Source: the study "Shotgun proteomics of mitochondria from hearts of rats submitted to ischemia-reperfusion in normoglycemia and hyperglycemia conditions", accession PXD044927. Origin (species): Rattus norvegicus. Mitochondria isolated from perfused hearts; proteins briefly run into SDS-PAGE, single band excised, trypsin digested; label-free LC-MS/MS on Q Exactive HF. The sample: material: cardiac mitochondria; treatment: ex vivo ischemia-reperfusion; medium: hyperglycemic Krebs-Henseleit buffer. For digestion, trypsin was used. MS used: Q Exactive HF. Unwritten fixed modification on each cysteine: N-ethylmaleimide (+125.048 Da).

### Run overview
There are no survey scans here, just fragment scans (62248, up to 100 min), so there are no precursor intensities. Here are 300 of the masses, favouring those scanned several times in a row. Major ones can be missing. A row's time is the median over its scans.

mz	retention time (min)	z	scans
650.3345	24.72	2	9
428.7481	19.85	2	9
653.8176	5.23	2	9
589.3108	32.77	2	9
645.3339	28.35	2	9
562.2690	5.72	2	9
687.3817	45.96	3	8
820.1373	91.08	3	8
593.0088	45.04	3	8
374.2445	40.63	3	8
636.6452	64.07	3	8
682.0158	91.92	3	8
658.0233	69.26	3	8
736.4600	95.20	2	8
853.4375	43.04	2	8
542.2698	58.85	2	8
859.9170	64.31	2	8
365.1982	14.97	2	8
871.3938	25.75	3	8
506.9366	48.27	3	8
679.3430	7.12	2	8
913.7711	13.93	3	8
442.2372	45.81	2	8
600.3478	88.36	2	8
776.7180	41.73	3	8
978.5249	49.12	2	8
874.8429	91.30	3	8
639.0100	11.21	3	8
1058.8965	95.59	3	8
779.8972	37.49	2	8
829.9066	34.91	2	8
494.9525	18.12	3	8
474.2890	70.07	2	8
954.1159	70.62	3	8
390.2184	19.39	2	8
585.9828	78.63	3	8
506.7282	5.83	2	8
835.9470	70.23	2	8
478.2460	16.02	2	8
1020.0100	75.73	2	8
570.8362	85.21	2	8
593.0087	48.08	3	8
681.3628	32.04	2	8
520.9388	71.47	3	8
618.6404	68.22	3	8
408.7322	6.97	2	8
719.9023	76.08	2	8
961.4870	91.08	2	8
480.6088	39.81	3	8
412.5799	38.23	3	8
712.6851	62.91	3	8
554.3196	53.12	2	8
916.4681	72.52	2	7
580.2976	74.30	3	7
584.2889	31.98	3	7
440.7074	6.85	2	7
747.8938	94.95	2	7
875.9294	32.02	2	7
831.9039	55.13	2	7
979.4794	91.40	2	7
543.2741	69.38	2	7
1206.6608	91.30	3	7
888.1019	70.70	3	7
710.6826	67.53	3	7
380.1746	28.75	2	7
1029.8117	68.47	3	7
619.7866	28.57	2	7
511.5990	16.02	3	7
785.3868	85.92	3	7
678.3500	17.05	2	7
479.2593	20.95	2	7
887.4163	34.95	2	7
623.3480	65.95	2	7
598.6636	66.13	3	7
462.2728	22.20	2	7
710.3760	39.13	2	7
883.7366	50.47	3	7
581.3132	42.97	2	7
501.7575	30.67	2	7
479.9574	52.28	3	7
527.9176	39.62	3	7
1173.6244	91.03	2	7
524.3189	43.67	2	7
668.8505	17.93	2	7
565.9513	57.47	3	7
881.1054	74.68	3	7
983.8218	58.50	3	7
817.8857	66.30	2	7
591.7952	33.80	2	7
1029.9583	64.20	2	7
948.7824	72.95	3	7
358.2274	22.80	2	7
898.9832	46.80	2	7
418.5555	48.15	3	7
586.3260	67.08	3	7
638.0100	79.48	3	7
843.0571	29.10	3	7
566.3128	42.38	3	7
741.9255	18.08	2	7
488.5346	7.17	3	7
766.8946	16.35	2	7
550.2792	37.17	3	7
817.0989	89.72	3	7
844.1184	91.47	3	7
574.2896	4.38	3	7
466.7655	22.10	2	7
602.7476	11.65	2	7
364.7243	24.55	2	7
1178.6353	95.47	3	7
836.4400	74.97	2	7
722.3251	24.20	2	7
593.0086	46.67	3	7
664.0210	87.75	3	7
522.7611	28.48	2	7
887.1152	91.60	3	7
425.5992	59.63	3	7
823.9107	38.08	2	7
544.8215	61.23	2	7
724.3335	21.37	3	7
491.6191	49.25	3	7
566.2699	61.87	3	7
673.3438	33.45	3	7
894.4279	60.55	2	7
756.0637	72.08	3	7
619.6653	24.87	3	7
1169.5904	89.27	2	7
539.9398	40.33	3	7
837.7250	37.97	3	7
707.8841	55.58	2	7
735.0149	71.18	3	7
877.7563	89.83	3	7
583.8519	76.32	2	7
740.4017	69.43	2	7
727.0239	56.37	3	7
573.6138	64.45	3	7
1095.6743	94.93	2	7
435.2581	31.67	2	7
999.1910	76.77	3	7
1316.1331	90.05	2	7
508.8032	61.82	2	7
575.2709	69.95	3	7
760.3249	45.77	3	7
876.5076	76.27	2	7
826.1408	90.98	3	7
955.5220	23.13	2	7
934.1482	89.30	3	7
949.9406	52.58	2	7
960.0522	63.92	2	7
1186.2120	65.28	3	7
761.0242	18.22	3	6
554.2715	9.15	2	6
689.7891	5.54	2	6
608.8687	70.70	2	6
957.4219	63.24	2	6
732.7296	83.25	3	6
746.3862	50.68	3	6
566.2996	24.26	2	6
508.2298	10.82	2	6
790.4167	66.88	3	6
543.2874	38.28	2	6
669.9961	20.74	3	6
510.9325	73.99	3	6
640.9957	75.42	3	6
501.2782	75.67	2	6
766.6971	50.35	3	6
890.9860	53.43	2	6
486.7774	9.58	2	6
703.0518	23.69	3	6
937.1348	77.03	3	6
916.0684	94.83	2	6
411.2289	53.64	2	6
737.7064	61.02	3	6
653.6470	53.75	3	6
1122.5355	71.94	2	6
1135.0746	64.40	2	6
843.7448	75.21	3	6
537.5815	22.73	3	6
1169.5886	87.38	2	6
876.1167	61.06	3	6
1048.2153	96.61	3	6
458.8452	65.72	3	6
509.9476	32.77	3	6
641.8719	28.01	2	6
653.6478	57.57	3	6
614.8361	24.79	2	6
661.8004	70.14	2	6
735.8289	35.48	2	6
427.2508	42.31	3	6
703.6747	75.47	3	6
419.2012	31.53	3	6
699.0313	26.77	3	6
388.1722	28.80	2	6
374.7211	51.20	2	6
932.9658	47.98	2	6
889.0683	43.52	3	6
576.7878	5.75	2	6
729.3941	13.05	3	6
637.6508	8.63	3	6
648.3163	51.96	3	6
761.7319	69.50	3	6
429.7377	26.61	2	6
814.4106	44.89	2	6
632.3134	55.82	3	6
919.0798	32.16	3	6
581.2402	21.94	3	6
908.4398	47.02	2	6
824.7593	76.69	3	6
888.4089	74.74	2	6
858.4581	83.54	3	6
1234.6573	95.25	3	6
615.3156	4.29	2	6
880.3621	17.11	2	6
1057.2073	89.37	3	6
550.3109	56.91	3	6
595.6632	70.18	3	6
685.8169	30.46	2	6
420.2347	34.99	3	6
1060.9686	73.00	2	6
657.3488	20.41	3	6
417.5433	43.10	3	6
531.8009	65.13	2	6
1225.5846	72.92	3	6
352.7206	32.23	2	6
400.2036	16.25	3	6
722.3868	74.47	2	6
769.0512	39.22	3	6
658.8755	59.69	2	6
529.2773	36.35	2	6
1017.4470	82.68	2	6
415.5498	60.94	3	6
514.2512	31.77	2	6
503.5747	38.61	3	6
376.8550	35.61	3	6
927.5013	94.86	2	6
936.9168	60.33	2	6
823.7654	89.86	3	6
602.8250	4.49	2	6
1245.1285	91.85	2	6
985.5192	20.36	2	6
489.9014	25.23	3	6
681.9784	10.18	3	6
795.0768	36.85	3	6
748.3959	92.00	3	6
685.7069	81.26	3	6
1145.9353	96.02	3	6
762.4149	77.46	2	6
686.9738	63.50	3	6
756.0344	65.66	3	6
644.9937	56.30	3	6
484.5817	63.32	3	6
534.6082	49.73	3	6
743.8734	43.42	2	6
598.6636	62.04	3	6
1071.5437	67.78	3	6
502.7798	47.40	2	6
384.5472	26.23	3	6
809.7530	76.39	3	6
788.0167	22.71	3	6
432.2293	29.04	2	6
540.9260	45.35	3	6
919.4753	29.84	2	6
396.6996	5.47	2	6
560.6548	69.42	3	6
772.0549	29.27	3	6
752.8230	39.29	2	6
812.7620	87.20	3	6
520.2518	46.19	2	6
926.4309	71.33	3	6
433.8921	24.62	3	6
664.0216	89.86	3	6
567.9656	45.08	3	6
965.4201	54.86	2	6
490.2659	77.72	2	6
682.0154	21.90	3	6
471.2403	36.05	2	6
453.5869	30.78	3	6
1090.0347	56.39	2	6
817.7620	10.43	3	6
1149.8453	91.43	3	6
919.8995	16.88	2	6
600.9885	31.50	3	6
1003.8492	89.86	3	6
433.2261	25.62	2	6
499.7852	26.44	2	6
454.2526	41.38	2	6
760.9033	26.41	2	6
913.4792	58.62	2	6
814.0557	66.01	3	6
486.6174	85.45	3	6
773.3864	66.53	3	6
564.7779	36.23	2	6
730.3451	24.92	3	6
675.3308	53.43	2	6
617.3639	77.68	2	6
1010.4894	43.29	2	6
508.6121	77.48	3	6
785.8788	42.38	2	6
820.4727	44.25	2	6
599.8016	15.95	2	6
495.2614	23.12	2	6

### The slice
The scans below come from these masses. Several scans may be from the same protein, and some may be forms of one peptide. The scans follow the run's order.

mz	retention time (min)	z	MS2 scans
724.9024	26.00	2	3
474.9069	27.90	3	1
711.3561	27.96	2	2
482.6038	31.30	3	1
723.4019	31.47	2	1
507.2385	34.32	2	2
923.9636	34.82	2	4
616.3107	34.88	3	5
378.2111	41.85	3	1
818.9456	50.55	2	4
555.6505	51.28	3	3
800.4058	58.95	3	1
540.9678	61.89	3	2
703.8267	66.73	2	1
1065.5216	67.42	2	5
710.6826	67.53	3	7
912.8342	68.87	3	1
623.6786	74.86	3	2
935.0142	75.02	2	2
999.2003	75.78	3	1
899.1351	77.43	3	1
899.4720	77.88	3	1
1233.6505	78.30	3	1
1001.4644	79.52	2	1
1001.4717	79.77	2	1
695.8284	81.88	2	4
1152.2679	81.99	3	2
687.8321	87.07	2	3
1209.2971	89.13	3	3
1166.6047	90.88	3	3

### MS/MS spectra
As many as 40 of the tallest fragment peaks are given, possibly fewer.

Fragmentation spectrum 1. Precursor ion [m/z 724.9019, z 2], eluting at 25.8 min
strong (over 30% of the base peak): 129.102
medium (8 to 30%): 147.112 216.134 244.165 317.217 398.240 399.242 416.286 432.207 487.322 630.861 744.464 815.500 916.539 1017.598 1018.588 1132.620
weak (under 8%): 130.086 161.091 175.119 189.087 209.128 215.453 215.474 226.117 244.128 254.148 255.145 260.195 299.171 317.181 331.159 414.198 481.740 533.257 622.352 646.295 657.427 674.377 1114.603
Fragment annotation:
* 147.112 = y1 +K
* 260.195 = y2 +L
* 317.217 = y3 +G
* 416.286 = y4 +V
* 487.322 = y5 +A
* 657.427 = y7 +AV
* 744.464 = y8 +S
* 815.500 = y9 +A
* 916.539 = y10 +T
* 1017.598 = y11 +T
* 1132.620 = y12 +D
* 630.861 = y13++ +K
* 674.377 = y14++ +S
* 189.087 = b2 +TS
* 317.181 = b3 +K
* 432.207 = b4 +D
* 533.257 = b5 +T
* 481.740 = b10++
* 129.102 = y1-H2O
* 130.086 = y1-NH3
* 399.242 = y9-H2O++
* 1114.603 = y12-H2O
* 622.352 = y13-NH3++
* 299.171 = b3-H2O
* 414.198 = b4-H2O
* 161.091 = a2
* 216.134 = SK internal
* 244.128 = KD internal
* 331.159 = SKD internal
Putative peptide: TSKDTTASAVAVGLK (99%)
From: Trifunctional enzyme subunit alpha, mitochondrial (Hadha, Q64428)

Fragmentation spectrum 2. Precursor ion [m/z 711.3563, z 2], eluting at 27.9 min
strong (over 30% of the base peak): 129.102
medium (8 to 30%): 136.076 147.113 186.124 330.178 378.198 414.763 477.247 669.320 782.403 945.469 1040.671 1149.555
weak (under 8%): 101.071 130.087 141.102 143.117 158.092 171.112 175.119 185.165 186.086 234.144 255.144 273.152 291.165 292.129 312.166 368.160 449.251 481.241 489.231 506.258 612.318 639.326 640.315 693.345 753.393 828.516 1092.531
Fragment annotation:
* 147.113 = y1 +K
* 234.144 = y2 +S
* 291.165 = y3 +G
* 378.198 = y4 +S
* 506.258 = y5 +Q
* 669.320 = y6 +Y
* 782.403 = y7 +I
* 945.469 = y8 +Y
* 1092.531 = y9 +F
* 1149.555 = y10 +G
* 639.326 = y11++ +K
* 273.152 = b3 +SGK
* 330.178 = b4 +G
* 477.247 = b5 +F
* 640.315 = b6 +Y
* 753.393 = b7 +I
* 129.102 = y1-H2O
* 130.087 = y1-NH3
* 489.231 = y5-NH3
* 255.144 = b3-H2O
* 312.166 = b4-H2O
* 449.251 = a5
* 186.124 = GK internal
* 292.129 = YQ internal
* 368.160 = GFY internal
* 481.241 = GFYI internal
* 101.071 = immonium Q
* 136.076 = immonium Y
Putative peptide: SGKGFYIYQSGSK (99%)
From: Trifunctional enzyme subunit alpha, mitochondrial (Hadha, Q64428)

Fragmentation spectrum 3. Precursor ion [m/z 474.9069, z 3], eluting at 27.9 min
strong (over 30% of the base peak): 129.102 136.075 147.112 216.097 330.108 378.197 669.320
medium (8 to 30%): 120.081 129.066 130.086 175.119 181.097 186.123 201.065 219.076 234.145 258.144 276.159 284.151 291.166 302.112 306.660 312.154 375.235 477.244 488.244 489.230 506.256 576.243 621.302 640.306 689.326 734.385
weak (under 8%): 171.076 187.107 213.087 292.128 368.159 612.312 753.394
Fragment annotation:
* 147.112 = y1 +K
* 234.145 = y2 +S
* 291.166 = y3 +G
* 378.197 = y4 +S
* 506.256 = y5 +Q
* 669.320 = y6 +Y
* 477.244 = b5
* 640.306 = b6 +Y
* 753.394 = b7 +I
* 129.102 = y1-H2O
* 130.086 = y1-NH3
* 488.244 = y5-H2O
* 489.230 = y5-NH3
* 612.312 = a6
* 186.123 = GK internal
* 216.097 = QS internal
* 292.128 = YQ internal
* 368.159 = GFY internal
* 120.081 = immonium F
* 136.075 = immonium Y
Putative peptide: SGKGFYIYQSGSK picked at isotope +1 (99%)
From: Trifunctional enzyme subunit alpha, mitochondrial (Hadha, Q64428)

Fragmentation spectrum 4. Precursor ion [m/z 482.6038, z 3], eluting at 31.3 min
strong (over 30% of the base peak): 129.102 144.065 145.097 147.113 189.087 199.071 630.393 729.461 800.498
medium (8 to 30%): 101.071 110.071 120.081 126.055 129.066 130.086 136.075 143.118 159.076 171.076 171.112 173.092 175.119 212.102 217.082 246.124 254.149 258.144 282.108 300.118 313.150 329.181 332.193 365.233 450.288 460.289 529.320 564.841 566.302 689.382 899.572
Fragment annotation:
* 147.113 = y1 +K
* 332.193 = y3 +QG
* 460.289 = y4 +K
* 630.393 = y6 +GL
* 729.461 = y7 +V
* 365.233 = y7++
* 800.498 = y8 +A
* 899.572 = y9 +V
* 450.288 = y9++
* 529.320 = y11++ +SA
* 564.841 = y12++ +A
* 217.082 = b2 +DT
* 129.102 = y1-H2O
* 130.086 = y1-NH3
* 199.071 = b2-H2O
* 300.118 = b3-H2O
* 189.087 = a2
* 143.118 = AV-CO internal
* 145.097 = TA-CO internal
* 159.076 = AS internal
* 171.112 = AV internal
* 173.092 = TA internal
* 258.144 = SAV internal
* 329.181 = ASAV internal
* 101.071 = immonium Q
Putative peptide: DTTASAVAVGLKQGK (99%)
From: Trifunctional enzyme subunit alpha, mitochondrial (Hadha, Q64428)

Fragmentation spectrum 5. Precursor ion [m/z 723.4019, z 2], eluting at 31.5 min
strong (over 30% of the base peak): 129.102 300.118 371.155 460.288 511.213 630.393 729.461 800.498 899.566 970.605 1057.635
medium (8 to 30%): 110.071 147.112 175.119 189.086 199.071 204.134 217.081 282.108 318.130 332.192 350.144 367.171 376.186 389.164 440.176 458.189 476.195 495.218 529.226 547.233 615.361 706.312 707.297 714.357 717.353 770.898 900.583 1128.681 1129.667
The same neutral mass as scan 4, in a different charge state and at about the same time. Recurring here: scan 4's b2, y1, y3, y4, y6, y7, y8 and y9.
Fragment annotation:
* 147.112 = y1 +K
* 204.134 = y2 +G
* 332.192 = y3 +Q
* 460.288 = y4 +K
* 630.393 = y6 +GL
* 729.461 = y7 +V
* 800.498 = y8 +A
* 899.566 = y9 +V
* 970.605 = y10 +A
* 1057.635 = y11 +S
* 1128.681 = y12 +A
* 615.361 = y13++ +T
* 217.081 = b2 +DT
* 318.130 = b3 +T
* 389.164 = b4 +A
* 476.195 = b5 +S
* 547.233 = b6 +A
* 129.102 = y1-H2O
* 199.071 = b2-H2O
* 300.118 = b3-H2O
* 371.155 = b4-H2O
* 458.189 = b5-H2O
* 529.226 = b6-H2O
* 189.086 = a2
Putative peptide: DTTASAVAVGLKQGK (99%)
From: Trifunctional enzyme subunit alpha, mitochondrial (Hadha, Q64428)

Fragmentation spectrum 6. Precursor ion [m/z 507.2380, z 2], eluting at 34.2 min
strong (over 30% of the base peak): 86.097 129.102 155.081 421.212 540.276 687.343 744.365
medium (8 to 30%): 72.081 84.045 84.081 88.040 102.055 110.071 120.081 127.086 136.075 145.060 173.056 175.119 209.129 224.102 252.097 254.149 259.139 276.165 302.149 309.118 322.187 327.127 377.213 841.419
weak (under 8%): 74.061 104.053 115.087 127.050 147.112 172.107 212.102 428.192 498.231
Fragment annotation:
* 175.119 = y1 +R
* 276.165 = y2 +T
* 377.213 = y3 +T
* 540.276 = y4 +Y
* 687.343 = y5 +F
* 744.365 = y6 +G
* 841.419 = y7 +P
* 421.212 = y7++
* 173.056 = b2 +DG
* 327.127 = b4 +PG
* 259.139 = y2-NH3
* 252.097 = b3-H2O
* 309.118 = b4-H2O
* 88.040 = a1
* 145.060 = a2
* 498.231 = prec-H2O++
* 127.086 = GP-CO internal
* 155.081 = GP internal
* 212.102 = GPG internal
* 302.149 = PGF internal
* 74.061 = immonium T
* 120.081 = immonium F
* 136.075 = immonium Y
Putative peptide: DGPGFYTTR (99%)
From: Trifunctional enzyme subunit alpha, mitochondrial (Hadha, Q64428)

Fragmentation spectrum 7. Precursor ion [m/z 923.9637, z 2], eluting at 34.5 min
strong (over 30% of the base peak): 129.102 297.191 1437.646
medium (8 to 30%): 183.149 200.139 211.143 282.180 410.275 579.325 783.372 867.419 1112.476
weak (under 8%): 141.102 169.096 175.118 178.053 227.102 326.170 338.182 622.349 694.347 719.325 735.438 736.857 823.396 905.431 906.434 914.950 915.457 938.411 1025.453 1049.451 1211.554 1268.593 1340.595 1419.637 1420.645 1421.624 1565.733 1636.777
Fragment annotation:
* 175.118 = y1 +R
* 338.182 = y2 +Y
* 579.325 = y4 +IQ
* 694.347 = y5 +D
* 823.396 = y6 +E
* 938.411 = y7 +D
* 1025.453 = y8 +S
* 1112.476 = y9 +S
* 1211.554 = y10 +V
* 1340.595 = y11 +E
* 1437.646 = y12 +P
* 719.325 = y12++
* 1565.733 = y13 +K
* 783.372 = y13++
* 1636.777 = y14 +A
* 867.419 = y15++ +P
* 211.143 = b2 +LP
* 282.180 = b3 +A
* 410.275 = b4 +K
* 735.438 = b7 +PEV
* 1268.593 = b12
* 1419.637 = y12-H2O
* 183.149 = a2
* 914.950 = prec-H2O++
* 915.457 = prec-NH3++
* 141.102 = PA-CO internal
* 169.096 = PA internal
* 200.139 = AK internal
* 227.102 = PE internal
* 297.191 = PAK internal
* 326.170 = PEV internal
Putative peptide: LPAKPEVSSDEDIQYR (99%)
From: Trifunctional enzyme subunit alpha, mitochondrial (Hadha, Q64428)

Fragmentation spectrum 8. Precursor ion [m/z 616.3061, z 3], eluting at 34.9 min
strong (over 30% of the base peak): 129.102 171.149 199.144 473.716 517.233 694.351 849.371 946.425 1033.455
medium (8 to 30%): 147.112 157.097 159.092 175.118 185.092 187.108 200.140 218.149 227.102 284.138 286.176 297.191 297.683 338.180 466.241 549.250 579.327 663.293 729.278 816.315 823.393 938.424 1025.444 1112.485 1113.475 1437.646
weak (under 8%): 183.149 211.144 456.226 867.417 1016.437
Same neutral mass as scan 7, in a different charge state and at about the same time. The peaks in common include scan 7's y4, y5, y6, y7, y8, y9, y12 and y15++.
Fragment annotation:
* 175.118 = y1 +R
* 338.180 = y2 +Y
* 466.241 = y3 +Q
* 579.327 = y4 +I
* 694.351 = y5 +D
* 823.393 = y6 +E
* 938.424 = y7 +D
* 1025.444 = y8 +S
* 1112.485 = y9 +S
* 1437.646 = y12 +PEV
* 867.417 = y15++ +PAK
* 211.144 = b2 +LP
* 183.149 = a2
* 297.191 = PAK internal
Putative peptide: LPAKPEVSSDEDIQYR (90%)
From: Trifunctional enzyme subunit alpha, mitochondrial (Hadha, Q64428)

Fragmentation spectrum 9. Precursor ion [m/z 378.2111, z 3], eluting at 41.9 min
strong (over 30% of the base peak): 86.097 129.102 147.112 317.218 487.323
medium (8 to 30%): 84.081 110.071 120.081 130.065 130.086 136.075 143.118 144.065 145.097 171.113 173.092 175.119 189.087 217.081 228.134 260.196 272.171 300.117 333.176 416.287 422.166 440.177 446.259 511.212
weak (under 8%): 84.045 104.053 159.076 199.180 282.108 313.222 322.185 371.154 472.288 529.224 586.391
Compared with scan 5, this peptide measures about 313.18 Da lighter. Shared peaks include that scan's b2 and y1. Shifted by that mass: scan 5's y6 to 317.218 (y3 here), y7 to 416.287 (y4 here), y8 to 487.323 (y5 here), y9 to 586.391 (y6 here).
Fragment annotation:
* 147.112 = y1 +K
* 260.196 = y2 +L
* 317.218 = y3 +G
* 416.287 = y4 +V
* 487.323 = y5 +A
* 586.391 = y6 +V
* 217.081 = b2 +DT
* 129.102 = y1-H2O
* 130.086 = y1-NH3
* 300.117 = b3-H2O
* 371.154 = b4-H2O
* 529.224 = b6-H2O
* 189.087 = a2
* 143.118 = AV-CO internal
* 145.097 = TA-CO internal
* 159.076 = AS internal
* 171.113 = AV internal
* 173.092 = TA internal
* 228.134 = AVG internal
* 84.081 = immonium K-NH3
* 86.097 = immonium L/I
Putative peptide: DTTASAVAVGLK (99%)
From: Trifunctional enzyme subunit alpha, mitochondrial (Hadha, Q64428)

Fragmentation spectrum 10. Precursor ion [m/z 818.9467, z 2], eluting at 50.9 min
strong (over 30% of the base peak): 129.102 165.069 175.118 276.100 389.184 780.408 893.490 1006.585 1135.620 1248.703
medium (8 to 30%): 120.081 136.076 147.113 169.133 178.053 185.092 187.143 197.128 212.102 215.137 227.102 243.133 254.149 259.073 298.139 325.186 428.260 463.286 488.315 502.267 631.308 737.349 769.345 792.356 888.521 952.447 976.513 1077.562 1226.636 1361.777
Fragment annotation:
* 147.113 = y1 +K
* 463.286 = y4 +KTS
* 780.408 = y7 +TTD
* 893.490 = y8 +I
* 1006.585 = y9 +I
* 1135.620 = y10 +E
* 1248.703 = y11 +L
* 1361.777 = y12 +L
* 276.100 = b2 +M(+15.99)Q
* 389.184 = b3 +L
* 502.267 = b4 +L
* 631.308 = b5 +E
* 129.102 = y1-H2O
* 212.102 = b2-CH4SO
* 259.073 = b2-NH3
* 325.186 = b3-CH4SO
* 187.143 = IT-CO internal
* 197.128 = IT-H2O internal
* 215.137 = IT internal
* 243.133 = LE internal
Putative peptide: M(+15.99)QLLEIITTDKTSK (99%)
From: Trifunctional enzyme subunit alpha, mitochondrial (Hadha, Q64428)

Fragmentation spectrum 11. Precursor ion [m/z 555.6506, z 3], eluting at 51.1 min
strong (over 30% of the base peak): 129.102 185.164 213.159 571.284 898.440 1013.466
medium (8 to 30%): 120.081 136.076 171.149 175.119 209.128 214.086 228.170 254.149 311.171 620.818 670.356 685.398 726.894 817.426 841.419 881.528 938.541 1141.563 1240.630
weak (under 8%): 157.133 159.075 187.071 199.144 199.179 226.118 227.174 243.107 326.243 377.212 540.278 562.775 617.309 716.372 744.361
Against scan 6, the neutral mass is about 651.47 Da heavier. The peaks in common include scan 6's y1, y3, y4, y6 and y7.
Fragment annotation:
* 175.119 = y1 +R
* 377.212 = y3 +TT
* 540.278 = y4 +Y
* 744.361 = y6 +GF
* 841.419 = y7 +P
* 898.440 = y8 +G
* 1013.466 = y9 +D
* 1141.563 = y10 +K
* 571.284 = y10++
* 1240.630 = y11 +V
* 620.818 = y11++
* 670.356 = y12++ +V
* 726.894 = y13++ +I
* 213.159 = b2 +VI
* 326.243 = b3 +I
* 562.775 = y10-NH3++
* 185.164 = a2
* 171.149 = VV-CO internal
* 199.144 = VV internal
* 199.179 = II-CO internal
* 227.174 = II internal
* 228.170 = VK internal
* 120.081 = immonium F
* 136.076 = immonium Y
Putative peptide: VIIVVKDGPGFYTTR (99%)
From: Trifunctional enzyme subunit alpha, mitochondrial (Hadha, Q64428)

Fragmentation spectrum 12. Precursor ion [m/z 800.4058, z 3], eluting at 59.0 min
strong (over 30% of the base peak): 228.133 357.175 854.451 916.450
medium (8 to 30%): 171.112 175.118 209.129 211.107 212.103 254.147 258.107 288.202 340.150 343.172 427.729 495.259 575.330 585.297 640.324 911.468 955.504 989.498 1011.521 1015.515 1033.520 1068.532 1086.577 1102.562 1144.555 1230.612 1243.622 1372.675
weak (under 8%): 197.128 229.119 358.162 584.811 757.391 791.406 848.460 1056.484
Fragment annotation:
* 175.118 = y1 +R
* 288.202 = y2 +L
* 757.391 = y5 +CQL
* 854.451 = y6 +P
* 427.729 = y6++
* 955.504 = y7 +T
* 1102.562 = y8 +F
* 1230.612 = y9 +Q
* 848.460 = b7
* 1011.521 = b8 +Y
* 1068.532 = b9 +G
* 585.297 = b10++ +T
* 640.324 = b11-H2O++
Putative peptide: LRKYESAYGTQFTPCQLLR (90%)
From: Trifunctional enzyme subunit alpha, mitochondrial (Hadha, Q64428)

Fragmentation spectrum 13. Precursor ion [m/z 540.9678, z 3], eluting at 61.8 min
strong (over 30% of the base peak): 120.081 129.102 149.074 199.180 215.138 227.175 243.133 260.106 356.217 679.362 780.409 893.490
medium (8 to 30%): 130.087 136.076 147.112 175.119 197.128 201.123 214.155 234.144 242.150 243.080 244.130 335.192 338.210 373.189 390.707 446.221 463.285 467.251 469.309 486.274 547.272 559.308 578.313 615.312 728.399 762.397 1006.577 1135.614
Compared with scan 10, the neutral mass is about 16.00 Da lighter. Recurring here: that scan's y1, y4, y7, y8, y9 and y10. Moved by the same mass: that scan's b2 to 260.106, b3 to 373.189, b4 to 486.274, b5 to 615.312.
Fragment annotation:
* 147.112 = y1 +K
* 234.144 = y2 +S
* 335.192 = y3 +T
* 463.285 = y4 +K
* 578.313 = y5 +D
* 679.362 = y6 +T
* 780.409 = y7 +T
* 390.707 = y7++
* 893.490 = y8 +I
* 1006.577 = y9 +I
* 1135.614 = y10 +E
* 260.106 = b2 +MQ
* 373.189 = b3 +L
* 486.274 = b4 +L
* 615.312 = b5 +E
* 728.399 = b6 +I
* 129.102 = y1-H2O
* 130.087 = y1-NH3
* 762.397 = y7-H2O
* 559.308 = y10-H2O++
* 243.080 = b2-NH3
* 197.128 = IT-H2O internal
* 199.180 = LL-CO internal
* 214.155 = QL-CO internal
* 215.138 = IT internal
* 227.175 = LL internal
* 242.150 = QL internal
* 243.133 = LE internal
* 244.130 = DK internal
* 356.217 = LLE internal
* 446.221 = TTDK internal
Putative peptide: MQLLEIITTDKTSK (99%)
From: Trifunctional enzyme subunit alpha, mitochondrial (Hadha, Q64428)

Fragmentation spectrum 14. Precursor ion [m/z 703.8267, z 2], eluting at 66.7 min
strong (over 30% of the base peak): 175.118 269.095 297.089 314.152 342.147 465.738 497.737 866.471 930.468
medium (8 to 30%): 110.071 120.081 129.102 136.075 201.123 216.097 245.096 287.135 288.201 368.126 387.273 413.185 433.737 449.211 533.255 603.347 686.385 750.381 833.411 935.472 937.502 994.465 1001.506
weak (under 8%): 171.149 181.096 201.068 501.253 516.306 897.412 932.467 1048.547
Fragment annotation:
* 175.118 = y1 +R
* 288.201 = y2 +I
* 387.273 = y3 +V
* 516.306 = y4 +E
* 603.347 = y5 +S
* 750.381 = y6 +M(+15.99)
* 897.412 = y7 +M(+15.99)
* 449.211 = y7++
* 994.465 = y8 +P
* 497.737 = y8++
* 533.255 = y9++ +A
* 342.147 = b2 +CL
* 413.185 = b3 +A
* 686.385 = y6-CH4SO
* 833.411 = y7-CH4SO
* 930.468 = y8-CH4SO
* 465.738 = y8-CH4SO++
* 1001.506 = y9-CH4SO
* 501.253 = y9-CH4SO++
* 201.068 = a1
* 314.152 = a2
* 245.096 = PM(+15.99) internal
Putative peptide: CLAPM(+15.99)M(+15.99)SEVIR (99%)
From: Trifunctional enzyme subunit alpha, mitochondrial (Hadha, Q64428)

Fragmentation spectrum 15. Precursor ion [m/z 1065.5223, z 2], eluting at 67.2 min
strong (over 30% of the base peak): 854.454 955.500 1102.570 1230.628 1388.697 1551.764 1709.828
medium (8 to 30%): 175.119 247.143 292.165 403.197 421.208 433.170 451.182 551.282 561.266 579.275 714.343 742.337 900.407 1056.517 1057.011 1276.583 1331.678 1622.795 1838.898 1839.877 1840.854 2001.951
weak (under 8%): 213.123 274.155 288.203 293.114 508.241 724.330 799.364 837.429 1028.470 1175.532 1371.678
Compared with scan 12, the neutral mass is about 269.17 Da lighter. Recurring here: that scan's y1, y2, y6, y7, y8 and y9. Shifted by that mass: that scan's b9 to 799.364 (b7 here).
Fragment annotation:
* 175.119 = y1 +R
* 288.203 = y2 +L
* 854.454 = y6
* 955.500 = y7 +T
* 1102.570 = y8 +F
* 1230.628 = y9 +Q
* 1331.678 = y10 +T
* 1388.697 = y11 +G
* 1551.764 = y12 +Y
* 1622.795 = y13 +A
* 1709.828 = y14 +S
* 2001.951 = y16 +YE
* 292.165 = b2 +KY
* 421.208 = b3 +E
* 508.241 = b4 +S
* 579.275 = b5 +A
* 742.337 = b6 +Y
* 799.364 = b7 +G
* 900.407 = b8 +T
* 1028.470 = b9 +Q
* 1175.532 = b10 +F
* 1276.583 = b11 +T
* 837.429 = y6-NH3
* 1371.678 = y11-NH3
* 274.155 = b2-H2O
* 403.197 = b3-H2O
* 561.266 = b5-H2O
* 724.330 = b6-H2O
* 551.282 = a5
* 714.343 = a6
* 1056.517 = prec-H2O++
* 1057.011 = prec-NH3++
* 293.114 = YE internal
* 451.182 = YESA internal
Putative peptide: KYESAYGTQFTPCQLLR (99%)
From: Trifunctional enzyme subunit alpha, mitochondrial (Hadha, Q64428)

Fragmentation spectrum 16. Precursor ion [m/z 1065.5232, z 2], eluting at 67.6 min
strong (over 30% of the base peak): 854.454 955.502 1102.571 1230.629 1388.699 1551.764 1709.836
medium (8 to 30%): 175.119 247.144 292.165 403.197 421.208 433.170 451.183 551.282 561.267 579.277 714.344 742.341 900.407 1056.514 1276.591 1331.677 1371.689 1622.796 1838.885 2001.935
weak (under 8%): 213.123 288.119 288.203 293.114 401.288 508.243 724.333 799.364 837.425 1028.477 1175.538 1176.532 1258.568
Same precursor as scan 15 and at about the same time. Shared peaks include that scan's y8, y9, y10, y11, y12, y13, y14 and y16.
Fragment annotation:
* 175.119 = y1 +R
* 288.203 = y2 +L
* 401.288 = y3 +L
* 854.454 = y6 +PCQ
* 955.502 = y7 +T
* 1102.571 = y8 +F
* 1230.629 = y9 +Q
* 1331.677 = y10 +T
* 1388.699 = y11 +G
* 1551.764 = y12 +Y
* 1622.796 = y13 +A
* 1709.836 = y14 +S
* 1838.885 = y15 +E
* 2001.935 = y16 +Y
* 292.165 = b2 +KY
* 421.208 = b3 +E
* 508.243 = b4 +S
* 579.277 = b5 +A
* 742.341 = b6 +Y
* 799.364 = b7 +G
* 900.407 = b8 +T
* 1028.477 = b9 +Q
* 1175.538 = b10 +F
* 1276.591 = b11 +T
* 837.425 = y6-NH3
* 403.197 = b3-H2O
* 561.267 = b5-H2O
* 724.333 = b6-H2O
* 1258.568 = b11-H2O
* 551.282 = a5
* 714.344 = a6
* 1056.514 = prec-H2O++
* 288.119 = ESA internal
* 293.114 = YE internal
* 451.183 = YESA internal
* 1176.532 = b10 isotope
Putative peptide: KYESAYGTQFTPCQLLR (99%)
From: Trifunctional enzyme subunit alpha, mitochondrial (Hadha, Q64428)

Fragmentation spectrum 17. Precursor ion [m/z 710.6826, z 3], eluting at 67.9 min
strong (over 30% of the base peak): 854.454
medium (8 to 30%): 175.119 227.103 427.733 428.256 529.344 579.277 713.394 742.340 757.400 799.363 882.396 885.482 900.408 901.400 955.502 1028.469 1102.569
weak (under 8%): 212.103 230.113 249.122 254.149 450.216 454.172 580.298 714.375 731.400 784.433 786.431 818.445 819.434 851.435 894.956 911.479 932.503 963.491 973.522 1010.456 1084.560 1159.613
Same neutral mass as scan 15, in a different charge state. Recurring here: scan 15's b6, b7, b8, b9, y1, y6, y7 and y8.
Fragment annotation:
* 175.119 = y1 +R
* 529.344 = y4 +QLL
* 757.400 = y5 +C
* 854.454 = y6 +P
* 427.733 = y6++
* 955.502 = y7 +T
* 1102.569 = y8 +F
* 579.277 = b5
* 742.340 = b6 +Y
* 799.363 = b7 +G
* 900.408 = b8 +T
* 1028.469 = b9 +Q
* 1084.560 = y8-H2O
* 882.396 = b8-H2O
* 1010.456 = b9-H2O
* 212.103 = TQ-H2O internal
* 230.113 = TQ internal
* 249.122 = FT internal
* 454.172 = PCQ internal
Putative peptide: KYESAYGTQFTPCQLLR (99%)
From: Trifunctional enzyme subunit alpha, mitochondrial (Hadha, Q64428)

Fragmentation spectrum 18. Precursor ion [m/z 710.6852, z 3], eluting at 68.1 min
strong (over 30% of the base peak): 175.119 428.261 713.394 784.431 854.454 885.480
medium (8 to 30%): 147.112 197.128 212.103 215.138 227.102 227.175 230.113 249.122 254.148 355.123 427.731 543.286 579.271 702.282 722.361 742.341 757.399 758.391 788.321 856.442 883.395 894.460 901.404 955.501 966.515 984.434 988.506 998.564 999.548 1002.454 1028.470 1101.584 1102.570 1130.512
Same neutral mass as scan 16, in a different charge state. Recurring here: scan 16's b5, b6, b9, y1, y6, y7 and y8.
Fragment annotation:
* 175.119 = y1 +R
* 757.399 = y5
* 854.454 = y6 +P
* 427.731 = y6++
* 955.501 = y7 +T
* 1102.570 = y8 +F
* 579.271 = b5
* 742.341 = b6 +Y
* 1028.470 = b9 +GTQ
Putative peptide: KYESAYGTQFTPCQLLR (90%)
From: Trifunctional enzyme subunit alpha, mitochondrial (Hadha, Q64428)

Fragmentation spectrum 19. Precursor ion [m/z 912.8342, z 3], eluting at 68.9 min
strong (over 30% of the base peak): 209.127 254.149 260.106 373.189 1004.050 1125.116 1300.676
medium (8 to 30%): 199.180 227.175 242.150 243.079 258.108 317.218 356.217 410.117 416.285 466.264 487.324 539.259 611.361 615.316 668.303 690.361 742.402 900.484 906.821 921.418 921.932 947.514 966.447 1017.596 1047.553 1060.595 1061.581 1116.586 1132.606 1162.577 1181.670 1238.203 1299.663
Fragment annotation:
* 317.218 = y3 +GLK
* 416.285 = y4 +V
* 487.324 = y5 +A
* 1017.596 = y11
* 1132.606 = y12 +D
* 947.514 = y19++
* 1004.050 = y20++ +I
* 1060.595 = y21++ +I
* 1125.116 = y22++ +E
* 1181.670 = y23++ +L
* 1238.203 = y24++ +L
* 260.106 = b2 +MQ
* 373.189 = b3 +L
* 615.316 = b5 +LE
* 1116.586 = y22-NH3++
* 243.079 = b2-NH3
* 199.180 = LL-CO internal
* 227.175 = LL internal
* 242.150 = QL internal
* 356.217 = LLE internal
Putative peptide: MQLLEIITTDKTSKDTTASAVAVGLK picked at isotope +2 (90%)
From: Trifunctional enzyme subunit alpha, mitochondrial (Hadha, Q64428)

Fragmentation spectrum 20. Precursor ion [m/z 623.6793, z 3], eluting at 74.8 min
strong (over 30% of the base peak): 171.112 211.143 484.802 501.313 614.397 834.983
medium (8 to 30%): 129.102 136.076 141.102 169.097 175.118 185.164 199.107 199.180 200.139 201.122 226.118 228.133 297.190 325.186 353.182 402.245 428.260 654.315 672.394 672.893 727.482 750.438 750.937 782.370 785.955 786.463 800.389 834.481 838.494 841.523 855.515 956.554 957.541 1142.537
Fragment annotation:
* 175.118 = y1 +R
* 402.245 = y3 +NL
* 501.313 = y4 +V
* 614.397 = y5 +L
* 727.482 = y6 +I
* 841.523 = y7 +N
* 956.554 = y8 +D
* 800.389 = b7
* 1142.537 = b10 +IDN
* 226.118 = b2-NH3
* 654.315 = b6-NH3
* 782.370 = b7-H2O
Putative peptide: NKNLNSEIDNILVNLR (99%)
From: Trifunctional enzyme subunit alpha, mitochondrial (Hadha, Q64428)

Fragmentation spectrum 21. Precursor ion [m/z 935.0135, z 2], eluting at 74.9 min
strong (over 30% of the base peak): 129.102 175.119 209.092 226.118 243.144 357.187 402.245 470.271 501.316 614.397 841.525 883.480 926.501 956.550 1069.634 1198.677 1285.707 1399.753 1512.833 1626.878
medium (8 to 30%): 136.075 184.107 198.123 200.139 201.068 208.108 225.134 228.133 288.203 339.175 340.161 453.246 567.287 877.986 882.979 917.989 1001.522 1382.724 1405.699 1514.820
Same neutral mass as scan 20, at another charge and at about the same time. The peaks in common include scan 20's y1, y3, y4, y5, y7 and y8.
Fragment annotation:
* 175.119 = y1 +R
* 288.203 = y2 +L
* 402.245 = y3 +N
* 501.316 = y4 +V
* 614.397 = y5 +L
* 841.525 = y7 +NI
* 956.550 = y8 +D
* 1069.634 = y9 +I
* 1198.677 = y10 +E
* 1285.707 = y11 +S
* 1399.753 = y12 +N
* 1512.833 = y13 +L
* 1626.878 = y14 +N
* 877.986 = y15++ +K
* 243.144 = b2 +NK
* 357.187 = b3 +N
* 470.271 = b4 +L
* 1382.724 = y12-NH3
* 225.134 = b2-H2O
* 226.118 = b2-NH3
* 339.175 = b3-H2O
* 340.161 = b3-NH3
* 453.246 = b4-NH3
* 567.287 = b5-NH3
* 926.501 = prec-NH3++
* 200.139 = NL-CO internal
* 228.133 = NL internal
Putative peptide: NKNLNSEIDNILVNLR (99%)
From: Trifunctional enzyme subunit alpha, mitochondrial (Hadha, Q64428)

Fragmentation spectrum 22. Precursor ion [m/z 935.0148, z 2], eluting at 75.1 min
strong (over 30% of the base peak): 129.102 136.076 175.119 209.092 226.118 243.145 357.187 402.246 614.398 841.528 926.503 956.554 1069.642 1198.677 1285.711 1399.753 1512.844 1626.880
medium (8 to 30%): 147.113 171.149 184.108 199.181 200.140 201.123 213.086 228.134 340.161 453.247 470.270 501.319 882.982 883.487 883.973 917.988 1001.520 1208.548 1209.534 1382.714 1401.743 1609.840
The same neutral mass as scan 20, in a different charge state and at about the same time. Shared peaks include that scan's y1, y3, y4, y5, y7 and y8.
Fragment annotation:
* 175.119 = y1 +R
* 402.246 = y3 +NL
* 501.319 = y4 +V
* 614.398 = y5 +L
* 841.528 = y7 +NI
* 956.554 = y8 +D
* 1069.642 = y9 +I
* 1198.677 = y10 +E
* 1285.711 = y11 +S
* 1399.753 = y12 +N
* 1512.844 = y13 +L
* 1626.880 = y14 +N
* 243.145 = b2 +NK
* 357.187 = b3 +N
* 470.270 = b4 +L
* 226.118 = b2-NH3
* 340.161 = b3-NH3
* 453.247 = b4-NH3
* 926.503 = prec-NH3++
* 200.140 = NL-CO internal
* 228.134 = NL internal
Putative peptide: NKNLNSEIDNILVNLR (99%)
From: Trifunctional enzyme subunit alpha, mitochondrial (Hadha, Q64428)

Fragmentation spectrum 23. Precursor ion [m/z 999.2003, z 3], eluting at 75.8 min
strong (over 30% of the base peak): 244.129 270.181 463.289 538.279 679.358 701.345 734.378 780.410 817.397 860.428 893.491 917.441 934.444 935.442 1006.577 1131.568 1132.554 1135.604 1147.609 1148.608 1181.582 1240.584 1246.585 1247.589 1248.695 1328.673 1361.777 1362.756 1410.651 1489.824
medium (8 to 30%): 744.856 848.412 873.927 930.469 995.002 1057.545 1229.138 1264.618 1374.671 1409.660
Fragment annotation:
* 463.289 = y4
* 679.358 = y6 +TD
* 780.410 = y7 +T
* 893.491 = y8 +I
* 1006.577 = y9 +I
* 1135.604 = y10 +E
* 1248.695 = y11 +L
* 1361.777 = y12 +L
* 1489.824 = y13 +Q
* 1147.609 = y20++
* 1229.138 = y21++ +Y
* 270.181 = b3 +VIG
* 538.279 = b5 +MH
* 701.345 = b6 +Y
* 848.412 = b7 +F
* 935.442 = b8 +S
* 1131.568 = b10 +PV
* 1246.585 = b11 +D
* 1374.671 = b12 +K
* 817.397 = b14++ +MQ
* 873.927 = b15++ +L
* 930.469 = b16++ +L
* 995.002 = b17++ +E
* 917.441 = b8-H2O
* 744.856 = b13-NH3++
* 244.129 = DK internal
* 1247.589 = b11 isotope
Putative peptide: VIGMHYFSPVDKMQLLEIITTDKTSK picked at isotope +1 (99%)
From: Trifunctional enzyme subunit alpha, mitochondrial (Hadha, Q64428)

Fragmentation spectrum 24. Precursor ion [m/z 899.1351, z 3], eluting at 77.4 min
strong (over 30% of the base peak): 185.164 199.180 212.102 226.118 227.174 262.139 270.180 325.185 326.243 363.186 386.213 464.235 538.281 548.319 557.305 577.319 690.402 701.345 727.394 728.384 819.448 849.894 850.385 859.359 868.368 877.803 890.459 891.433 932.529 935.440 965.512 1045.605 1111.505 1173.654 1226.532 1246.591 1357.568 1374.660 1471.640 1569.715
Fragment annotation:
* 262.139 = y2 +DK
* 363.186 = y3 +T
* 464.235 = y4 +T
* 577.319 = y5 +I
* 690.402 = y6 +I
* 819.448 = y7 +E
* 932.529 = y8 +L
* 1045.605 = y9 +L
* 1173.654 = y10 +Q
* 270.180 = b3 +VIG
* 538.281 = b5 +MH
* 701.345 = b6 +Y
* 935.440 = b8 +FS
* 1246.591 = b11 +PVD
* 185.164 = a2
* 199.180 = LL-CO internal
* 227.174 = LL internal
Putative peptide: VIGMHYFSPVDKM(+15.99)QLLEIITTDK picked at isotope +1 (99%)
From: Trifunctional enzyme subunit alpha, mitochondrial (Hadha, Q64428)

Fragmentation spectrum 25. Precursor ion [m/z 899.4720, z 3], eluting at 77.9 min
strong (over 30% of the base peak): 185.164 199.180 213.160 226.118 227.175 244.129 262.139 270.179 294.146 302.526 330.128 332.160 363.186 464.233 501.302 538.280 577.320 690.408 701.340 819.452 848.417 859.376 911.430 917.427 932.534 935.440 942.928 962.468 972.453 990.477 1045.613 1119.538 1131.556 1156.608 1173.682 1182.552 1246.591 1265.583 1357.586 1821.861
Fragment annotation:
* 262.139 = y2 +DK
* 363.186 = y3 +T
* 464.233 = y4 +T
* 577.320 = y5 +I
* 690.408 = y6 +I
* 819.452 = y7 +E
* 932.534 = y8 +L
* 1045.613 = y9 +L
* 1173.682 = y10 +Q
* 213.160 = b2 +VI
* 270.179 = b3 +G
* 538.280 = b5 +MH
* 701.340 = b6 +Y
* 848.417 = b7 +F
* 935.440 = b8 +S
* 1131.556 = b10 +PV
* 1246.591 = b11 +D
* 244.129 = y2-H2O
* 917.427 = b8-H2O
* 185.164 = a2
* 199.180 = LL-CO internal
* 227.175 = LL internal
* 332.160 = FSP internal
Putative peptide: VIGMHYFSPVDKM(+15.99)QLLEIITTDK picked at isotope +2 (99%)
From: Trifunctional enzyme subunit alpha, mitochondrial (Hadha, Q64428)

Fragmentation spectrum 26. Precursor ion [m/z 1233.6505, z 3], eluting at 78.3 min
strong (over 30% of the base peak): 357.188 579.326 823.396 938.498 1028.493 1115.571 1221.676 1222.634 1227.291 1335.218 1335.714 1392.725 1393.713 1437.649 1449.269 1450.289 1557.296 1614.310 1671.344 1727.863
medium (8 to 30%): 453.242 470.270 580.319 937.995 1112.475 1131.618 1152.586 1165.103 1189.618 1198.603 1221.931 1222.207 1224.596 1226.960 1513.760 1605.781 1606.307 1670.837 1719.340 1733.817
Fragment annotation:
* 579.326 = y4
* 823.396 = y6 +ED
* 1112.475 = y9 +SSD
* 1437.649 = y12 +PEV
* 1733.817 = y15 +PAK
* 1115.571 = y19++
* 1165.103 = y20++ +V
* 1221.676 = y21++ +L
* 1335.218 = y23++ +NI
* 1392.725 = y24++ +D
* 1449.269 = y25++ +I
* 1557.296 = y27++ +SE
* 1614.310 = y28++ +N
* 1727.863 = y30++ +NL
* 357.188 = b3 +NKN
* 470.270 = b4 +L
* 1028.493 = b9
* 453.242 = b4-NH3
* 1671.344 = b30-H2O++
* 1226.960 = prec-H2O+++
* 1227.291 = prec-NH3+++
* 1335.714 = y23++ isotope
Putative peptide: NKNLNSEIDNILVNLRLPAKPEVSSDEDIQYR picked at isotope +2 (90%)
From: Trifunctional enzyme subunit alpha, mitochondrial (Hadha, Q64428)

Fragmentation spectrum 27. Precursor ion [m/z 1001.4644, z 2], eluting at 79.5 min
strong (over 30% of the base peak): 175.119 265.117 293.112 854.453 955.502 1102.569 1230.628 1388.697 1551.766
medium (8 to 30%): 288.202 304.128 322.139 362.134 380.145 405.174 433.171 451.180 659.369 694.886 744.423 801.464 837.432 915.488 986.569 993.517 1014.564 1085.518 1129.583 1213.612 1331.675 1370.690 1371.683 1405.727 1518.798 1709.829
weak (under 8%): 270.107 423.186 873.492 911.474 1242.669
Compared with scan 17, the neutral mass is about 128.11 Da lighter. Shared peaks include that scan's y1, y6, y7 and y8.
Fragment annotation:
* 175.119 = y1 +R
* 288.202 = y2 +L
* 854.453 = y6
* 955.502 = y7 +T
* 1102.569 = y8 +F
* 1230.628 = y9 +Q
* 1331.675 = y10 +T
* 1388.697 = y11 +G
* 1551.766 = y12 +Y
* 1709.829 = y14 +SA
* 293.112 = b2 +YE
* 380.145 = b3 +S
* 451.180 = b4 +A
* 837.432 = y6-NH3
* 1213.612 = y9-NH3
* 1370.690 = y11-H2O
* 1371.683 = y11-NH3
* 362.134 = b3-H2O
* 433.171 = b4-H2O
* 265.117 = a2
* 423.186 = a4
* 304.128 = SAY-H2O internal
* 322.139 = SAY internal
Putative peptide: YESAYGTQFTPCQLLR (90%)
From: Trifunctional enzyme subunit alpha, mitochondrial (Hadha, Q64428)

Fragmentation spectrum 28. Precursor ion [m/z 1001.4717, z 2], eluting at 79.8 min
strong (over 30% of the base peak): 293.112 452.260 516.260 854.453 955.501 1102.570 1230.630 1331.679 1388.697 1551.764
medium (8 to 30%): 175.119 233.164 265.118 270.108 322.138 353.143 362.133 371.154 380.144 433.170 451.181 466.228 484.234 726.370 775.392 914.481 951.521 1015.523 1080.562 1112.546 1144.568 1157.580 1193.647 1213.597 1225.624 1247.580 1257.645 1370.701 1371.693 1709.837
The same precursor as scan 27 and at about the same time. The peaks in common include scan 27's y6, y7, y8, y9, y10, y11, y12 and y14.
Fragment annotation:
* 175.119 = y1 +R
* 854.453 = y6
* 955.501 = y7 +T
* 1102.570 = y8 +F
* 1230.630 = y9 +Q
* 1331.679 = y10 +T
* 1388.697 = y11 +G
* 1551.764 = y12 +Y
* 1709.837 = y14 +SA
* 293.112 = b2 +YE
* 380.144 = b3 +S
* 451.181 = b4 +A
* 1213.597 = y9-NH3
* 362.133 = b3-H2O
* 433.170 = b4-H2O
* 265.118 = a2
* 322.138 = SAY internal
Putative peptide: YESAYGTQFTPCQLLR (99%)
From: Trifunctional enzyme subunit alpha, mitochondrial (Hadha, Q64428)

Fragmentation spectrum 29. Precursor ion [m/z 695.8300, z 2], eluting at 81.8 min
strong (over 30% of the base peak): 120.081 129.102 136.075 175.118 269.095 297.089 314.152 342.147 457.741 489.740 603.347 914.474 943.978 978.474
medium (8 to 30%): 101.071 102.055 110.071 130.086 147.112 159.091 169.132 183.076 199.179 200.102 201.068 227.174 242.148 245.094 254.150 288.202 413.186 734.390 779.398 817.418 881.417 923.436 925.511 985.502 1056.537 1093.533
Relative to scan 14, this peptide measures about 15.99 Da lighter. Shared peaks include scan 14's b2, b3, y1, y2 and y5. Moved by the same mass, divided by the ion's charge: that scan's y6 to 734.390, y7 to 881.417, y8 to 978.474, y8++ to 489.740.
Fragment annotation:
* 175.118 = y1 +R
* 288.202 = y2 +I
* 603.347 = y5 +SEV
* 734.390 = y6 +M
* 881.417 = y7 +M(+15.99)
* 978.474 = y8 +P
* 489.740 = y8++
* 342.147 = b2 +CL
* 413.186 = b3 +A
* 817.418 = y7-CH4SO
* 914.474 = y8-CH4SO
* 457.741 = y8-CH4SO++
* 201.068 = a1
* 314.152 = a2
* 102.055 = immonium E
Putative peptide: CLAPM(+15.99)MSEVIR (90%); alternatively CLAPMM(+15.99)SEVIR (5%)
Localization is not certain.
From: Trifunctional enzyme subunit alpha, mitochondrial (Hadha, Q64428)

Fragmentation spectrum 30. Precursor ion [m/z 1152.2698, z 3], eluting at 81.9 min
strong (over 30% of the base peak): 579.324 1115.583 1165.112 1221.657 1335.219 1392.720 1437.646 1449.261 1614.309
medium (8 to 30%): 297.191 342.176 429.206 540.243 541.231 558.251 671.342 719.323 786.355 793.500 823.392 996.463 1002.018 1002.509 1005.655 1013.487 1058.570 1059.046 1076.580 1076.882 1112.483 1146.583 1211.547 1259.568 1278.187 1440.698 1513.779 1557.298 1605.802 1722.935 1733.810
Relative to scan 7, this peptide measures about 1607.87 Da heavier. The peaks in common include scan 7's y4, y6, y9, y10, y12 and y12++.
Fragment annotation:
* 579.324 = y4
* 823.392 = y6 +ED
* 1112.483 = y9 +SSD
* 1211.547 = y10 +V
* 1437.646 = y12 +PE
* 719.323 = y12++
* 1733.810 = y15 +PAK
* 1002.018 = y17++ +RL
* 1058.570 = y18++ +L
* 1115.583 = y19++ +N
* 1165.112 = y20++ +V
* 1221.657 = y21++ +L
* 1278.187 = y22++ +I
* 1335.219 = y23++ +N
* 1392.720 = y24++ +D
* 1449.261 = y25++ +I
* 1513.779 = y26++ +E
* 1557.298 = y27++ +S
* 1614.309 = y28++ +N
* 342.176 = b3 +NLN
* 429.206 = b4 +S
* 558.251 = b5 +E
* 671.342 = b6 +I
* 786.355 = b7 +D
* 1013.487 = b9 +NI
* 1605.802 = y28-NH3++
* 540.243 = b5-H2O
* 541.231 = b5-NH3
* 996.463 = b9-NH3
* 1146.583 = prec-NH3+++
* 297.191 = PAK internal
Putative peptide: NLNSEIDNILVNLRLPAKPEVSSDEDIQYR (99%)
From: Trifunctional enzyme subunit alpha, mitochondrial (Hadha, Q64428)

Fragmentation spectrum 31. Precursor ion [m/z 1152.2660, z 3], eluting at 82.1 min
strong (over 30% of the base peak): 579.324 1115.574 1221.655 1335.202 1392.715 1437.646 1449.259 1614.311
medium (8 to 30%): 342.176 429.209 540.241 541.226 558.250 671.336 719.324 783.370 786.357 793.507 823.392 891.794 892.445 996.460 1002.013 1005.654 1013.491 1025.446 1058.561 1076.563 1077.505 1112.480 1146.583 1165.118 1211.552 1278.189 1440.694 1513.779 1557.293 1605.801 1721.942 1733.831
The same precursor as scan 30 and at about the same time. The peaks in common include scan 30's y21++, y22++, y23++, y24++, y25++, y26++, y27++ and y28++.
Fragment annotation:
* 579.324 = y4
* 823.392 = y6 +ED
* 1025.446 = y8 +SD
* 1112.480 = y9 +S
* 1211.552 = y10 +V
* 1437.646 = y12 +PE
* 719.324 = y12++
* 783.370 = y13++ +K
* 1733.831 = y15 +PA
* 1002.013 = y17++ +RL
* 1058.561 = y18++ +L
* 1115.574 = y19++ +N
* 1165.118 = y20++ +V
* 1221.655 = y21++ +L
* 1278.189 = y22++ +I
* 1335.202 = y23++ +N
* 1392.715 = y24++ +D
* 1449.259 = y25++ +I
* 1513.779 = y26++ +E
* 1557.293 = y27++ +S
* 1614.311 = y28++ +N
* 342.176 = b3 +NLN
* 429.209 = b4 +S
* 558.250 = b5 +E
* 671.336 = b6 +I
* 786.357 = b7 +D
* 1013.491 = b9 +NI
* 1721.942 = b15
* 1605.801 = y28-NH3++
* 540.241 = b5-H2O
* 541.226 = b5-NH3
* 996.460 = b9-NH3
* 1146.583 = prec-NH3+++
Putative peptide: NLNSEIDNILVNLRLPAKPEVSSDEDIQYR (99%)
From: Trifunctional enzyme subunit alpha, mitochondrial (Hadha, Q64428)

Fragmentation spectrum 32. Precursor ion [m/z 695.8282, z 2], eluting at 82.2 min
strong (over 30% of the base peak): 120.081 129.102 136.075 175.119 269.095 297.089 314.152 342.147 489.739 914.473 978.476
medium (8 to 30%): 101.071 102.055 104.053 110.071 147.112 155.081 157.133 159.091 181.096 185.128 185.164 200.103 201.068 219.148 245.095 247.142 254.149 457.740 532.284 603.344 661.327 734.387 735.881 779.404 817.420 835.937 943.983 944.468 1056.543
Same precursor as scan 29 and at about the same time. Recurring here: scan 29's b2, y1, y5, y6, y8 and y8++.
Fragment annotation:
* 175.119 = y1 +R
* 603.344 = y5
* 734.387 = y6 +M
* 978.476 = y8 +PM(+15.99)
* 489.739 = y8++
* 342.147 = b2 +CL
* 817.420 = y7-CH4SO
* 914.473 = y8-CH4SO
* 457.740 = y8-CH4SO++
* 201.068 = a1
* 314.152 = a2
* 102.055 = immonium E
* 104.053 = immonium M
Putative peptide: CLAPM(+15.99)MSEVIR (95%)
From: Trifunctional enzyme subunit alpha, mitochondrial (Hadha, Q64428)

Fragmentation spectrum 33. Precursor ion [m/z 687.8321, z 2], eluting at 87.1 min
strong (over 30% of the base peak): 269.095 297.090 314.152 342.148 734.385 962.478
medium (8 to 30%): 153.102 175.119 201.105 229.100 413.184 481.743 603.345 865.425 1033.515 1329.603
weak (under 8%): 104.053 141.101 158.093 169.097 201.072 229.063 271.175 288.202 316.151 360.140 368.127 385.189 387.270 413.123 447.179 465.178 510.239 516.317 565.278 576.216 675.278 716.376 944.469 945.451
Compared with scan 32, the neutral mass is about 15.99 Da lighter. The peaks in common include that scan's b2, y1, y5 and y6. Moved by the same mass, divided by the ion's charge: scan 32's y8 to 962.478, y8++ to 481.743.
Fragment annotation:
* 175.119 = y1 +R
* 288.202 = y2 +I
* 387.270 = y3 +V
* 516.317 = y4 +E
* 603.345 = y5 +S
* 734.385 = y6 +M
* 865.425 = y7 +M
* 962.478 = y8 +P
* 481.743 = y8++
* 1033.515 = y9 +A
* 342.148 = b2 +CL
* 413.184 = b3 +A
* 510.239 = b4 +P
* 158.093 = y1-NH3
* 271.175 = y2-NH3
* 716.376 = y6-H2O
* 944.469 = y8-H2O
* 945.451 = y8-NH3
* 201.072 = a1
* 314.152 = a2
* 385.189 = a3
* 141.101 = AP-CO internal
* 169.097 = AP internal
* 201.105 = PM-CO internal
* 229.100 = PM internal
* 316.151 = SEV internal
* 360.140 = PMM internal
* 576.216 = PMMSE internal
* 675.278 = PMMSEV internal
* 104.053 = immonium M
Putative peptide: CLAPMMSEVIR (99%)
From: Trifunctional enzyme subunit alpha, mitochondrial (Hadha, Q64428)

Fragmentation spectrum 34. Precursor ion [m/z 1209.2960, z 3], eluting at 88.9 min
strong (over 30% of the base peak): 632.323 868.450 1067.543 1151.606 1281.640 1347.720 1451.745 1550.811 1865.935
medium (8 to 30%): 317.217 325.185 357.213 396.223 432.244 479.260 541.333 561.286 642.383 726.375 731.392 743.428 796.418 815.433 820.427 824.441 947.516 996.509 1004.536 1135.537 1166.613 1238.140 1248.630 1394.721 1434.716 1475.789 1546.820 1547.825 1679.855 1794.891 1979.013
Fragment annotation:
* 317.217 = y3 +LGK
* 432.244 = y4 +D
* 561.286 = y5 +E
* 632.323 = y6 +A
* 731.392 = y7 +V
* 868.450 = y8 +H
* 996.509 = y9 +Q
* 1067.543 = y10 +A
* 1166.613 = y11 +V
* 1281.640 = y12 +D
* 1394.721 = y13 +I
* 1451.745 = y14 +G
* 726.375 = y14++
* 1550.811 = y15 +V
* 1679.855 = y16 +E
* 1794.891 = y17 +D
* 1865.935 = y18 +A
* 1979.013 = y19 +L
* 1238.140 = y25++
* 357.213 = b3 +KLD
* 541.333 = b5 +AL
* 642.383 = b6 +T
* 743.428 = b7 +T
* 947.516 = b9 +GF
* 1004.536 = b10 +G
* 1151.606 = b11 +F
* 1347.720 = b13 +PV
* 1475.789 = b15 +GA
* 1546.820 = b16 +A
* 824.441 = b17++ +T
* 1434.716 = y14-NH3
* 815.433 = b17-H2O++
* 325.185 = PVGA internal
* 396.223 = PVGAA internal
* 1547.825 = b16 isotope
Putative peptide: KLDALTTGFGFPVGAATLADEVGIDVAQHVAEDLGK (99%)
From: Trifunctional enzyme subunit alpha, mitochondrial (Hadha, Q64428)

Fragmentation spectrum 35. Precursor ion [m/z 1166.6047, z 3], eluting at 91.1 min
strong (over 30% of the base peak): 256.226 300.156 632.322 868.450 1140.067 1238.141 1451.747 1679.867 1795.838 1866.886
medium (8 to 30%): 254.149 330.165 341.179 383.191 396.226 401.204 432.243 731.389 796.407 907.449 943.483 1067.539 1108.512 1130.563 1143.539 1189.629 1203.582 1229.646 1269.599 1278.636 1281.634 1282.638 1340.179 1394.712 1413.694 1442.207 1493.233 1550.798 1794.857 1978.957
Against scan 34, this peptide measures about 128.07 Da lighter. Recurring here: scan 34's y10, y12, y13, y14, y15, y16, y17 and y25++.
Fragment annotation:
* 432.243 = y4
* 632.322 = y6 +AE
* 731.389 = y7 +V
* 868.450 = y8 +H
* 1067.539 = y10 +AQ
* 1281.634 = y12 +DV
* 1394.712 = y13 +I
* 1451.747 = y14 +G
* 1550.798 = y15 +V
* 1679.867 = y16 +E
* 1794.857 = y17 +D
* 1140.067 = y23++
* 1189.629 = y24++ +V
* 1238.141 = y25++ +P
* 1340.179 = y27++ +GF
* 1413.694 = y28++ +F
* 1442.207 = y29++ +G
* 300.156 = b3 +LDA
* 1229.646 = y25-NH3++
* 254.149 = PVG internal
* 401.204 = DALT internal
* 1282.638 = y12 isotope
Putative peptide: LDALTTGFGFPVGAATLADEVGIDVAQHVAEDLGK (90%)
From: Trifunctional enzyme subunit alpha, mitochondrial (Hadha, Q64428)

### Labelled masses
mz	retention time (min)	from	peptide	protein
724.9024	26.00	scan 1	TSKDTTASAVAVGLK	Hadha
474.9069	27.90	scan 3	SGKGFYIYQSGSK picked at isotope +1	Hadha
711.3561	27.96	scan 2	SGKGFYIYQSGSK	Hadha
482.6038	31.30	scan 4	DTTASAVAVGLKQGK	Hadha
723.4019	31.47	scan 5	DTTASAVAVGLKQGK	Hadha
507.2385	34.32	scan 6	DGPGFYTTR	Hadha
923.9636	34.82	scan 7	LPAKPEVSSDEDIQYR	Hadha
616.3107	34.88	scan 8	LPAKPEVSSDEDIQYR	Hadha
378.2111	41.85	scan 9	DTTASAVAVGLK	Hadha
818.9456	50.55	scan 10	M(+15.99)QLLEIITTDKTSK	Hadha
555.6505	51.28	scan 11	VIIVVKDGPGFYTTR	Hadha
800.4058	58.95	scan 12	LRKYESAYGTQFTPCQLLR	Hadha
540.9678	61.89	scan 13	MQLLEIITTDKTSK	Hadha
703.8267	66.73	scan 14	CLAPM(+15.99)M(+15.99)SEVIR	Hadha
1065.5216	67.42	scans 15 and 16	KYESAYGTQFTPCQLLR	Hadha
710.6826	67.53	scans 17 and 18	KYESAYGTQFTPCQLLR	Hadha
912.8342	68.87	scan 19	MQLLEIITTDKTSKDTTASAVAVGLK picked at isotope +2	Hadha
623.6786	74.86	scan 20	NKNLNSEIDNILVNLR	Hadha
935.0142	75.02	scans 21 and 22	NKNLNSEIDNILVNLR	Hadha
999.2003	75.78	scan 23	VIGMHYFSPVDKMQLLEIITTDKTSK picked at isotope +1	Hadha
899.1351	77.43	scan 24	VIGMHYFSPVDKM(+15.99)QLLEIITTDK picked at isotope +1	Hadha
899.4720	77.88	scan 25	VIGMHYFSPVDKM(+15.99)QLLEIITTDK picked at isotope +2	Hadha
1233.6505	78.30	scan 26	NKNLNSEIDNILVNLRLPAKPEVSSDEDIQYR picked at isotope +2	Hadha
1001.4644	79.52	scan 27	YESAYGTQFTPCQLLR	Hadha
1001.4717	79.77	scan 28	YESAYGTQFTPCQLLR	Hadha
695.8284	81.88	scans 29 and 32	CLAPM(+15.99)MSEVIR	Hadha
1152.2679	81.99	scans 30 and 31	NLNSEIDNILVNLRLPAKPEVSSDEDIQYR	Hadha
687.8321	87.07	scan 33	CLAPMMSEVIR	Hadha
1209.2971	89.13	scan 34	KLDALTTGFGFPVGAATLADEVGIDVAQHVAEDLGK	Hadha
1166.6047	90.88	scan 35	LDALTTGFGFPVGAATLADEVGIDVAQHVAEDLGK	Hadha

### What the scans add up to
- Scans 1, 2, 3, 4, 5, 6, 7, 8, 9, 10, 11, 12, 13, 14, 15, 16, 17, 18, 19, 20, 21, 22, 23, 24, 25, 26, 27, 28, 29, 30, 31, 32, 33, 34 and 35: 20 peptides of Trifunctional enzyme subunit alpha, mitochondrial (Hadha, Q64428). These scans cover residues 494-560, 570-605, 632-676 and 733-751 of its 763 residues.